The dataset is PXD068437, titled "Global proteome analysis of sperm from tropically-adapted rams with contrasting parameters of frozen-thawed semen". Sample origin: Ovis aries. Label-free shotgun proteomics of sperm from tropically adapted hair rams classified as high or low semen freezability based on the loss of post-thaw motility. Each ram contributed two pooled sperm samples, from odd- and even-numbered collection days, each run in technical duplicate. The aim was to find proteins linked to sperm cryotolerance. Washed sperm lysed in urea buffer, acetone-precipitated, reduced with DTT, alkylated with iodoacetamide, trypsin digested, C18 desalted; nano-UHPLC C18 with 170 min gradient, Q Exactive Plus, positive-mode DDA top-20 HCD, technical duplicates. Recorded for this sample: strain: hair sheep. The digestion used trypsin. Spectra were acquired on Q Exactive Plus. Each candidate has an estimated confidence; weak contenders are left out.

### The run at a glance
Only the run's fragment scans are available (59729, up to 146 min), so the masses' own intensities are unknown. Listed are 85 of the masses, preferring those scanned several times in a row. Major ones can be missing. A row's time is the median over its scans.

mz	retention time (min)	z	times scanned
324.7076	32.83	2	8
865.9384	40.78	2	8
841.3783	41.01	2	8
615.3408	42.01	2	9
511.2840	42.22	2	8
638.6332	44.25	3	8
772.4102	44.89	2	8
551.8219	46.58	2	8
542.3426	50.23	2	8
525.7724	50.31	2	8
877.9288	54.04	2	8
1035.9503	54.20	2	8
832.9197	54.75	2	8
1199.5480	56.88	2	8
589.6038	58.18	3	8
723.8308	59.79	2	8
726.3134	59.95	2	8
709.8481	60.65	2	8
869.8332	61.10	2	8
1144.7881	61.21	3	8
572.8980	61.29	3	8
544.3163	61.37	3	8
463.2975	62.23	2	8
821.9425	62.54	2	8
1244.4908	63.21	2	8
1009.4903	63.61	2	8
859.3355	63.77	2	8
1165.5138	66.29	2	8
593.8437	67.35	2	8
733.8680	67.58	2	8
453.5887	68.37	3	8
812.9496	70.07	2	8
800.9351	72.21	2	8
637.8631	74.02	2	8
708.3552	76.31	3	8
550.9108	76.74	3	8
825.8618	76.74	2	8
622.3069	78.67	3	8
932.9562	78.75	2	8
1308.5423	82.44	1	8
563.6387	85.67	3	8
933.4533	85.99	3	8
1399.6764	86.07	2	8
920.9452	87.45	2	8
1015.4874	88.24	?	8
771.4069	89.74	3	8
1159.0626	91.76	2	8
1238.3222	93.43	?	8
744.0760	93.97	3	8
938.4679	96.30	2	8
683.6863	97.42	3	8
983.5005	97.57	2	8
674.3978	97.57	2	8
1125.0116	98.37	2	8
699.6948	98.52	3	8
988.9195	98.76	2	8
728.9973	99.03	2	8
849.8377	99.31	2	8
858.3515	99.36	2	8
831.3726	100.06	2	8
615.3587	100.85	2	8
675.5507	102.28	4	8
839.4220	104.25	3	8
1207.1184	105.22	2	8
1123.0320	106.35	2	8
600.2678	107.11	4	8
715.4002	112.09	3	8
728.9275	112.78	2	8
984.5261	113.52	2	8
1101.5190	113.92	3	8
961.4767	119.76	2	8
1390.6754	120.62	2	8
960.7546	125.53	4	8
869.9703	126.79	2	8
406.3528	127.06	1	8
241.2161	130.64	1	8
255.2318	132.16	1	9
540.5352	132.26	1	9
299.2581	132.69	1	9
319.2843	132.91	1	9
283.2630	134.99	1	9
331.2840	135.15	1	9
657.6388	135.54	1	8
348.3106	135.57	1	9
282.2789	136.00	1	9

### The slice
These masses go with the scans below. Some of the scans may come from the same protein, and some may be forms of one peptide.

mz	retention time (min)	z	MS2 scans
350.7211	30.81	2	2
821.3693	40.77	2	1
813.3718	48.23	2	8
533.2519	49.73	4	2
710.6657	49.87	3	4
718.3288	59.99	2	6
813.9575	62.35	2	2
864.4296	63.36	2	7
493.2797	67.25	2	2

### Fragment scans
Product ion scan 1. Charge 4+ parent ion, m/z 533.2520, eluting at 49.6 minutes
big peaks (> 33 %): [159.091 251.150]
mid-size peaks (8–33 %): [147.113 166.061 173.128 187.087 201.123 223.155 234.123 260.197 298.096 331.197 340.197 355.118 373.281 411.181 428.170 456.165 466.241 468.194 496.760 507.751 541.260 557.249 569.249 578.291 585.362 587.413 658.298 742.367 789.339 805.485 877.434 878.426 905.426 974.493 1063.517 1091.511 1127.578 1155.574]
Matched peaks: {"340.197": "y3+", "557.249": "y5+", "658.298": "y6+", "789.339": "y7+", "251.150": "b2+", "411.181": "b3+", "496.760": "b9++", "1155.574": "b10+", "578.291": "b10++", "974.493": "b9-H2O+", "223.155": "a2+", "1127.578": "a10+", "173.128": "internal-LS-CO", "201.123": "internal-LS", "298.096": "internal-HC(cam)", "355.118": "internal-GC(cam)H", "456.165": "internal-TGC(cam)H", "159.091": "immonium W"}
Peptide call: LHC(cam)AGRPLSYWMTGC(cam)HLA (confidence 90%)
Source protein: Lysozyme like 6 (LYZL6, A0AC11CMI5)

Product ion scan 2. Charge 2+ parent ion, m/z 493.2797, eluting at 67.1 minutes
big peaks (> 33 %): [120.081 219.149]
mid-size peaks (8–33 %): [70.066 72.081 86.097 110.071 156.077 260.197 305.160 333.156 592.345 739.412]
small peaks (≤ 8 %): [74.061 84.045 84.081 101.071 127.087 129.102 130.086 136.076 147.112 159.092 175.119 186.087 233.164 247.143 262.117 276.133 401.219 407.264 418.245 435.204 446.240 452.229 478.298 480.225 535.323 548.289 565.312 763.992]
Matched peaks: {"147.112": "y1+", "260.197": "y2+", "407.264": "y3+", "478.298": "y4+", "535.323": "y5+", "592.345": "y6+", "739.412": "y7+", "247.143": "b2+", "129.102": "y1-H2O+", "130.086": "y1-NH3+", "219.149": "a2+", "186.087": "internal-GGA", "262.117": "internal-FGG", "276.133": "internal-GAF", "333.156": "internal-FGGA", "72.081": "immonium V", "84.081": "immonium K-NH3", "86.097": "immonium L/I", "120.081": "immonium F"}
Peptide call: FVFGGAFLK (confidence 99%)
Source protein: Carboxylic ester hydrolase (JEQ12_004996, A0A835ZSH4)

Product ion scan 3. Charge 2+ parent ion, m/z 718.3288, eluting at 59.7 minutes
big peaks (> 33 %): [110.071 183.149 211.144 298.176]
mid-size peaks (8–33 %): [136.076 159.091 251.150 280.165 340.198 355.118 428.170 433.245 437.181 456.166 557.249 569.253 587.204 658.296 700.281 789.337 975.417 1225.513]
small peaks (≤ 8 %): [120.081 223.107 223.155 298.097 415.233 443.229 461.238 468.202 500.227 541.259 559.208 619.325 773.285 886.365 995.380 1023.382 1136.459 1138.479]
Compared with scan 1, this peptide measures about 694.34 Da lighter. Shared peaks include that scan's y3+, y5+, y6+ and y7+. Moved by the same mass: scan 1's b10+ to 461.238 (b4+ here).
Matched peaks: {"340.198": "y3+", "500.227": "y4+", "557.249": "y5+", "658.296": "y6+", "789.337": "y7+", "975.417": "y8+", "1138.479": "y9+", "1225.513": "y10+", "211.144": "b2+", "298.176": "b3+", "461.238": "b4+", "280.165": "b3-H2O+", "443.229": "b4-H2O+", "183.149": "a2+", "433.245": "a4+", "223.155": "internal-HL-CO", "251.150": "internal-HL", "298.097": "internal-C(cam)H", "355.118": "internal-GC(cam)H", "437.181": "internal-SYW", "456.166": "internal-TGC(cam)H", "468.202": "internal-GC(cam)HL", "110.071": "immonium H", "136.076": "immonium Y", "159.091": "immonium W"}
Peptide call: PLSYWMTGC(cam)HLA (confidence 99%)
Source protein: Lysozyme like 6 (LYZL6, A0AC11CMI5)

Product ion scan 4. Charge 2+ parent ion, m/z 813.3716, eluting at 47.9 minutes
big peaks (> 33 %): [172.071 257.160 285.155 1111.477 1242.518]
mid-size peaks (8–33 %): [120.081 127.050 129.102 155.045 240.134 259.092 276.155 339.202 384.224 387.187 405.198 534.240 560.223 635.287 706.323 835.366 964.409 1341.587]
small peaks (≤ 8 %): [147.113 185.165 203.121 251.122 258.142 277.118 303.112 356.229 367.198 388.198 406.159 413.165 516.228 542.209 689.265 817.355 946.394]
Matched peaks: {"147.113": "y1+", "276.155": "y2+", "405.198": "y3+", "534.240": "y4+", "635.287": "y5+", "706.323": "y6+", "835.366": "y7+", "964.409": "y8+", "1111.477": "y9+", "1242.518": "y10+", "1341.587": "y11+", "172.071": "b2+", "285.155": "b3+", "384.224": "b4+", "129.102": "y1-H2O+", "258.142": "y2-H2O+", "387.187": "y3-H2O+", "516.228": "y4-H2O+", "817.355": "y7-H2O+", "946.394": "y8-H2O+", "155.045": "b2-NH3+", "367.198": "b4-NH3+", "257.160": "a3+", "356.229": "a4+", "259.092": "internal-EE", "277.118": "internal-FE", "406.159": "internal-FEE", "120.081": "immonium F"}
Peptide call: GNIVMFEEATEEEK (confidence 99%)
Source protein: Carboxylic ester hydrolase (JEQ12_004996, A0A835ZSH4)

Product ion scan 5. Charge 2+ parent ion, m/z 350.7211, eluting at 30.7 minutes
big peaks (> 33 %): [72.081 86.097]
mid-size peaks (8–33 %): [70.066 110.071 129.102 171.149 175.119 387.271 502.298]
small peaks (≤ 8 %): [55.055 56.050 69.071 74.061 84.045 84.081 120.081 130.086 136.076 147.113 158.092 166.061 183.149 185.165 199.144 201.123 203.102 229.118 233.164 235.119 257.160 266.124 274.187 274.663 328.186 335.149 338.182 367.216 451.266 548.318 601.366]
Matched peaks: {"147.113": "y1+", "502.298": "y5+", "601.366": "y6+", "199.144": "b2+", "129.102": "y1-H2O+", "130.086": "y1-NH3+", "171.149": "a2+", "72.081": "immonium V", "84.081": "immonium K-NH3", "86.097": "immonium L/I"}
Peptide call: VVNALGK (confidence 30%)
Source protein: Splicing factor 3B subunit 1 (JEQ12_009724, A0A836D637), if the peptide is right

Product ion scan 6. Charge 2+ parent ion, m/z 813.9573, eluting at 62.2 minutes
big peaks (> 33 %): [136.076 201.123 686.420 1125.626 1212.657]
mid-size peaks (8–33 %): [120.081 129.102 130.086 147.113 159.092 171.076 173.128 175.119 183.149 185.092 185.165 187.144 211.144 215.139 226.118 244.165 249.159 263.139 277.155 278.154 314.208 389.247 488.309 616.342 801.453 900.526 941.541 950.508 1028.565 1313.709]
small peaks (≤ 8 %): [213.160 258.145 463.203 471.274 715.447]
Matched peaks: {"175.119": "y1+", "389.247": "y3+", "715.447": "y6+", "941.541": "y8+", "471.274": "y8++", "1028.565": "y9+", "1125.626": "y10+", "1212.657": "y11+", "1313.709": "y12+", "201.123": "b2+", "314.208": "b3+", "173.128": "a2+", "185.092": "internal-SP", "185.165": "internal-LV-CO", "187.144": "internal-LT-CO", "213.160": "internal-LV", "215.139": "internal-LT"}
Peptide call: SLLTSPSPENLVLTR (confidence 99%)
Source protein: Protein PALS1 (JEQ12_018389, A0A836D0J5)

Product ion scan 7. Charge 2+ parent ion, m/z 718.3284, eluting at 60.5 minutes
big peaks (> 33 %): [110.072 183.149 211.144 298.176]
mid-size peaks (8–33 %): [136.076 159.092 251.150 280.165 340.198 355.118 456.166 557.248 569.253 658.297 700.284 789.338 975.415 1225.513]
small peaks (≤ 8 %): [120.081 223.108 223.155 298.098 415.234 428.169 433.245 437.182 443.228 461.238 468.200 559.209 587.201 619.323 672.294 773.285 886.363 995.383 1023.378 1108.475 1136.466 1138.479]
The same precursor as scan 3. The peaks in common include scan 3's b4+, y3+, y5+, y6+, y7+, y8+, y9+ and y10+.
Matched peaks: {"340.198": "y3+", "557.248": "y5+", "658.297": "y6+", "789.338": "y7+", "975.415": "y8+", "1138.479": "y9+", "1225.513": "y10+", "211.144": "b2+", "298.176": "b3+", "461.238": "b4+", "280.165": "b3-H2O+", "443.228": "b4-H2O+", "183.149": "a2+", "433.245": "a4+", "223.155": "internal-HL-CO", "251.150": "internal-HL", "298.098": "internal-C(cam)H", "355.118": "internal-GC(cam)H", "437.182": "internal-SYW", "456.166": "internal-TGC(cam)H", "468.200": "internal-GC(cam)HL", "110.072": "immonium H", "136.076": "immonium Y", "159.092": "immonium W"}
Peptide call: PLSYWMTGC(cam)HLA (confidence 99%)
Source protein: Lysozyme like 6 (LYZL6, A0AC11CMI5)

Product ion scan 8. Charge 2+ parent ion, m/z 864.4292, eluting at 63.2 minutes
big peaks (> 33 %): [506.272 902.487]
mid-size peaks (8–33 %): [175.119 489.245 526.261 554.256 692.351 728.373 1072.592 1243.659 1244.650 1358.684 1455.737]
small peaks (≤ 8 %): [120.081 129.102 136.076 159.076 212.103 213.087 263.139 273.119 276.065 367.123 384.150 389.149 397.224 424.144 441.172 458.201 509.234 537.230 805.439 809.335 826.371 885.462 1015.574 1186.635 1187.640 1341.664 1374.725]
Matched peaks: {"175.119": "y1+", "506.272": "y4+", "692.351": "y5+", "805.439": "y6+", "902.487": "y7+", "1015.574": "y8+", "1072.592": "y9+", "1186.635": "y10+", "1243.659": "y11+", "1358.684": "y12+", "1455.737": "y13+", "728.373": "y13++", "159.076": "b2+", "273.119": "b3+", "826.371": "b9+", "489.245": "y4-NH3+", "885.462": "y7-NH3+", "1341.664": "y12-NH3+", "809.335": "b9-NH3+", "212.103": "internal-NP", "213.087": "internal-PN(deam)", "384.150": "internal-GNPN(deam)", "397.224": "internal-PLW", "441.172": "internal-PN(deam)GNG", "554.256": "internal-PN(deam)GNGL", "136.076": "immonium Y", "1187.640": "y10+ isotope"}
Peptide call: TGNPN(deam)GNGLPLWPAYR (confidence 65%); or TGNPNGN(deam)GLPLWPAYR (confidence 30%)
These differ only in where the modification sits.
Source protein: Carboxylic ester hydrolase (JEQ12_004996, A0A835ZSH4)

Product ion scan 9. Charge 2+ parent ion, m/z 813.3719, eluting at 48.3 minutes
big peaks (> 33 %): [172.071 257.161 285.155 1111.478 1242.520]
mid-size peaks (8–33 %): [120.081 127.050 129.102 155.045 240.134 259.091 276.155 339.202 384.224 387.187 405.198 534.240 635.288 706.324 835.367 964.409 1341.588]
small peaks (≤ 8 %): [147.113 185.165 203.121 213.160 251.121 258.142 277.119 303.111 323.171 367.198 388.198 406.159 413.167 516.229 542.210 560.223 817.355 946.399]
The same precursor as scan 4 and at about the same time. Shared peaks include that scan's y4+, y5+, y6+, y7+, y8+, y9+, y10+ and y11+.
Matched peaks: {"147.113": "y1+", "276.155": "y2+", "405.198": "y3+", "534.240": "y4+", "635.288": "y5+", "706.324": "y6+", "835.367": "y7+", "964.409": "y8+", "1111.478": "y9+", "1242.520": "y10+", "1341.588": "y11+", "172.071": "b2+", "285.155": "b3+", "384.224": "b4+", "129.102": "y1-H2O+", "258.142": "y2-H2O+", "387.187": "y3-H2O+", "516.229": "y4-H2O+", "817.355": "y7-H2O+", "946.399": "y8-H2O+", "155.045": "b2-NH3+", "367.198": "b4-NH3+", "257.161": "a3+", "185.165": "internal-IV-CO", "213.160": "internal-IV", "259.091": "internal-EE", "277.119": "internal-FE", "406.159": "internal-FEE", "120.081": "immonium F"}
Peptide call: GNIVMFEEATEEEK (confidence 99%)
Source protein: Carboxylic ester hydrolase (JEQ12_004996, A0A835ZSH4)

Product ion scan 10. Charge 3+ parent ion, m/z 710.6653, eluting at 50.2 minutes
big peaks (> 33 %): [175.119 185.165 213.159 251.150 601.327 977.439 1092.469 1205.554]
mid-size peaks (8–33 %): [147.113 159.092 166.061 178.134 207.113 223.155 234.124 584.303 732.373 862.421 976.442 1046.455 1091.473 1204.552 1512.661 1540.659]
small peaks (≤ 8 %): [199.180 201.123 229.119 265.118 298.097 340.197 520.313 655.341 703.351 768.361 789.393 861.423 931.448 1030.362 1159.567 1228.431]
Matched peaks: {"340.197": "y3+", "251.150": "b2+", "223.155": "a2+", "159.092": "immonium W"}
Peptide call: LHC(cam)AGRPLSYWMTGC(cam)HLA (confidence 60%)
Source protein: Lysozyme like 6 (LYZL6, A0AC11CMI5), if the peptide is right

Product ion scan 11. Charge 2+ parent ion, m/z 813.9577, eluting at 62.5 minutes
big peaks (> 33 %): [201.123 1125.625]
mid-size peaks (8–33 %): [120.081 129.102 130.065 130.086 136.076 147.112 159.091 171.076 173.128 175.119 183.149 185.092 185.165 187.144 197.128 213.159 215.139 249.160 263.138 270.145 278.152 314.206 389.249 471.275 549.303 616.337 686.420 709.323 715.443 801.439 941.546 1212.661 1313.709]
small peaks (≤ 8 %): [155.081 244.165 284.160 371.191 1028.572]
The same precursor as scan 6 and at about the same time. Shared peaks include scan 6's y3+, y6+, y8+, y8++, y9+, y10+, y11+ and y12+.
Matched peaks: {"175.119": "y1+", "389.249": "y3+", "715.443": "y6+", "941.546": "y8+", "471.275": "y8++", "1028.572": "y9+", "1125.625": "y10+", "1212.661": "y11+", "1313.709": "y12+", "201.123": "b2+", "314.206": "b3+", "173.128": "a2+", "185.092": "internal-SP", "185.165": "internal-LV-CO", "187.144": "internal-LT-CO", "197.128": "internal-LT-H2O", "213.159": "internal-LV", "215.139": "internal-LT"}
Peptide call: SLLTSPSPENLVLTR (confidence 99%)
Source protein: Protein PALS1 (JEQ12_018389, A0A836D0J5)

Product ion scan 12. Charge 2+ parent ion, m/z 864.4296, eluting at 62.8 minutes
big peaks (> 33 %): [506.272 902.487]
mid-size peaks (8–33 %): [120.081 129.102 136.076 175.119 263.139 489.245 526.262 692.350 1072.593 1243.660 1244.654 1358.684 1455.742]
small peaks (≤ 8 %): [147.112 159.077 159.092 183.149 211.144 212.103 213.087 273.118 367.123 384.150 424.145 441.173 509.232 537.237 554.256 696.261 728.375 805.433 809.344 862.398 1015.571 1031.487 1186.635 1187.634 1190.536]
Matched peaks: {"175.119": "y1+", "506.272": "y4+", "692.350": "y5+", "805.433": "y6+", "902.487": "y7+", "1015.571": "y8+", "1072.593": "y9+", "1186.635": "y10+", "1243.660": "y11+", "1358.684": "y12+", "1455.742": "y13+", "728.375": "y13++", "159.077": "b2+", "273.118": "b3+", "489.245": "y4-NH3+", "696.261": "b8-NH3+", "809.344": "b9-NH3+", "183.149": "internal-LP-CO", "211.144": "internal-LP", "212.103": "internal-NP", "213.087": "internal-PN(deam)", "384.150": "internal-GNPN(deam)", "441.173": "internal-PN(deam)GNG", "554.256": "internal-PN(deam)GNGL", "136.076": "immonium Y", "159.092": "immonium W", "1187.634": "y10+ isotope", "1244.654": "y11+ isotope"}
Peptide call: TGNPN(deam)GNGLPLWPAYR (confidence 85%); or TGNPNGN(deam)GLPLWPAYR (confidence 10%)
These differ only in where the modification sits.
Source protein: Carboxylic ester hydrolase (JEQ12_004996, A0A835ZSH4)

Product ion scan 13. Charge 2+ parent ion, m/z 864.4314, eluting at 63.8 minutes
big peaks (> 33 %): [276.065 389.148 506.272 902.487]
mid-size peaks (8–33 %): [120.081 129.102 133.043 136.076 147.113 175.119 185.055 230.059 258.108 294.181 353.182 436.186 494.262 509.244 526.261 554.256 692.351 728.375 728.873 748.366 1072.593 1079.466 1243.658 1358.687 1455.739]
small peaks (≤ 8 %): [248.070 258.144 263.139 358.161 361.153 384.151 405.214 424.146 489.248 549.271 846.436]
The same precursor as scan 12. Shared peaks include that scan's y4+, y5+, y7+, y9+, y11+, y12+, y13+ and y13++.
Matched peaks: {"175.119": "y1+", "506.272": "y4+", "692.351": "y5+", "902.487": "y7+", "1072.593": "y9+", "1243.658": "y11+", "1358.687": "y12+", "1455.739": "y13+", "728.375": "y13++", "489.248": "y4-NH3+", "384.151": "internal-GNPN(deam)", "554.256": "internal-PN(deam)GNGL", "136.076": "immonium Y", "728.873": "y13++ isotope"}
Peptide call: TGNPN(deam)GNGLPLWPAYR (confidence 95%)
Source protein: Carboxylic ester hydrolase (JEQ12_004996, A0A835ZSH4)

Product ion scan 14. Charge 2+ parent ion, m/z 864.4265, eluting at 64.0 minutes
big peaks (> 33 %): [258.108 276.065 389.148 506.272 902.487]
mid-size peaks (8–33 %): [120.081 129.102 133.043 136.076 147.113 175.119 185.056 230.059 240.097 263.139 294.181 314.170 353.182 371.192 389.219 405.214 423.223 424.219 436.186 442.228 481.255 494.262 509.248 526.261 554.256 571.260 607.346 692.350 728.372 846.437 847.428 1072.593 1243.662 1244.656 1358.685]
The same precursor as scan 12. The peaks in common include scan 12's y1+, y4+, y5+, y7+, y9+, y11+, y12+ and y13++.
Matched peaks: {"175.119": "y1+", "506.272": "y4+", "692.350": "y5+", "902.487": "y7+", "1072.593": "y9+", "1243.662": "y11+", "1358.685": "y12+", "728.372": "y13++", "554.256": "internal-PN(deam)GNGL", "136.076": "immonium Y", "1244.656": "y11+ isotope"}
Peptide call: TGNPN(deam)GNGLPLWPAYR (confidence 65%); or TGNPNGN(deam)GLPLWPAYR (confidence 30%)
These differ only in where the modification sits.
Source protein: Carboxylic ester hydrolase (JEQ12_004996, A0A835ZSH4)

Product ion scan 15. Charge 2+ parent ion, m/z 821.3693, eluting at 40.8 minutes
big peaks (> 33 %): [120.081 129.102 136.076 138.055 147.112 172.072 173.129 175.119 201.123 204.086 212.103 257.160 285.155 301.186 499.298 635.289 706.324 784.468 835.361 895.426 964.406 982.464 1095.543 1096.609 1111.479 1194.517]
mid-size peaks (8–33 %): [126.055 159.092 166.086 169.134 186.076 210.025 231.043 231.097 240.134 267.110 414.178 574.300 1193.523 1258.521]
Relative to scan 9, this peptide measures about 15.99 Da heavier. Shared peaks include scan 9's b2+, b3+, y1+, y5+, y6+, y7+, y8+ and y9+. Moved by the same mass: scan 9's y10+ to 1258.521.
Matched peaks: {"147.112": "y1+", "635.289": "y5+", "706.324": "y6+", "835.361": "y7+", "964.406": "y8+", "1111.479": "y9+", "1258.521": "y10+", "172.072": "b2+", "285.155": "b3+", "129.102": "y1-H2O+", "1194.517": "y10-CH4SO+", "257.160": "a3+", "120.081": "immonium F"}
Peptide call: GNIVM(ox)FEEATEEEK (confidence 99%)
Source protein: Carboxylic ester hydrolase (JEQ12_004996, A0A835ZSH4)

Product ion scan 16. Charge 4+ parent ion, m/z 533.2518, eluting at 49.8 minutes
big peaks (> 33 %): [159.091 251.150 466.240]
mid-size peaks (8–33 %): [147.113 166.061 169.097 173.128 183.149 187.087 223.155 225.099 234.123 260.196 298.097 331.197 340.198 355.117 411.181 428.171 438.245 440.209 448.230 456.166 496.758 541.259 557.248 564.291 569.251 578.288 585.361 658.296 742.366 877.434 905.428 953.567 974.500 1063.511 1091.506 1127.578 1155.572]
The same precursor as scan 1 and at about the same time. The peaks in common include that scan's b2+, b3+, b9++, b10+, b10++, y3+, y5+ and y6+.
Matched peaks: {"340.198": "y3+", "557.248": "y5+", "658.296": "y6+", "251.150": "b2+", "411.181": "b3+", "496.758": "b9++", "1155.572": "b10+", "578.288": "b10++", "974.500": "b9-H2O+", "223.155": "a2+", "1127.578": "a10+", "298.097": "internal-HC(cam)", "355.117": "internal-GC(cam)H", "456.166": "internal-TGC(cam)H", "159.091": "immonium W"}
Peptide call: LHC(cam)AGRPLSYWMTGC(cam)HLA (confidence 90%)
Source protein: Lysozyme like 6 (LYZL6, A0AC11CMI5)

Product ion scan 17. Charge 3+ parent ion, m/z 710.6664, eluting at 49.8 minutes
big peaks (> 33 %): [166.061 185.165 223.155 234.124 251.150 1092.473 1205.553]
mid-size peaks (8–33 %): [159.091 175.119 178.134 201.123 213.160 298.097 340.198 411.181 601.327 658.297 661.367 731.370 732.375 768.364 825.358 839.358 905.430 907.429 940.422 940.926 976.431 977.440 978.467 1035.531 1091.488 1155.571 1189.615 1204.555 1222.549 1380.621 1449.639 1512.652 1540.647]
Same neutral mass as scan 16, in a different charge state and at about the same time. The peaks in common include scan 16's b2+, b3+, b10+, y3+ and y6+.
Matched peaks: {"340.198": "y3+", "658.297": "y6+", "940.422": "y16++", "251.150": "b2+", "411.181": "b3+", "1155.571": "b10+", "223.155": "a2+", "159.091": "immonium W", "940.926": "y16++ isotope"}
Peptide call: LHC(cam)AGRPLSYWMTGC(cam)HLA (confidence 90%)
Source protein: Lysozyme like 6 (LYZL6, A0AC11CMI5)

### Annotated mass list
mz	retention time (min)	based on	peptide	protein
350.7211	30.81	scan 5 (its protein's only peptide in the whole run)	VVNALGK (only a guess)	Splicing factor 3B subunit 1 (A0A836D637), if the peptide is right (rests on one peptide)
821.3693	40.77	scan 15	GNIVM(ox)FEEATEEEK	Carboxylic ester hydrolase (A0A835ZSH4)
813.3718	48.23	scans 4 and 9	GNIVMFEEATEEEK	Carboxylic ester hydrolase (A0A835ZSH4)
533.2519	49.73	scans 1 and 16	LHC(cam)AGRPLSYWMTGC(cam)HLA	LYZL6
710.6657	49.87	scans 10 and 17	LHC(cam)AGRPLSYWMTGC(cam)HLA	LYZL6
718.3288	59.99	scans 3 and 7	PLSYWMTGC(cam)HLA	LYZL6
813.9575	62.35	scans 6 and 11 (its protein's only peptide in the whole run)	SLLTSPSPENLVLTR	Protein PALS1 (A0A836D0J5) (rests on one peptide)
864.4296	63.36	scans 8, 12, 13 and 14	TGNPN(deam)GNGLPLWPAYR	Carboxylic ester hydrolase (A0A835ZSH4)
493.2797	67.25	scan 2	FVFGGAFLK	Carboxylic ester hydrolase (A0A835ZSH4)

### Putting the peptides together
- Scans 1, 3, 7, 16 and 17: 2 peptides of Lysozyme like 6 (LYZL6, A0AC11CMI5). These scans cover residues 169-186 of its 186 residues. Scan 10 may belong here too.
- Scans 2, 4, 8, 9, 12, 13, 14 and 15: 3 peptides of Carboxylic ester hydrolase (JEQ12_004996, A0A835ZSH4). These scans cover residues 461-483 and 499-514 of its 576 residues.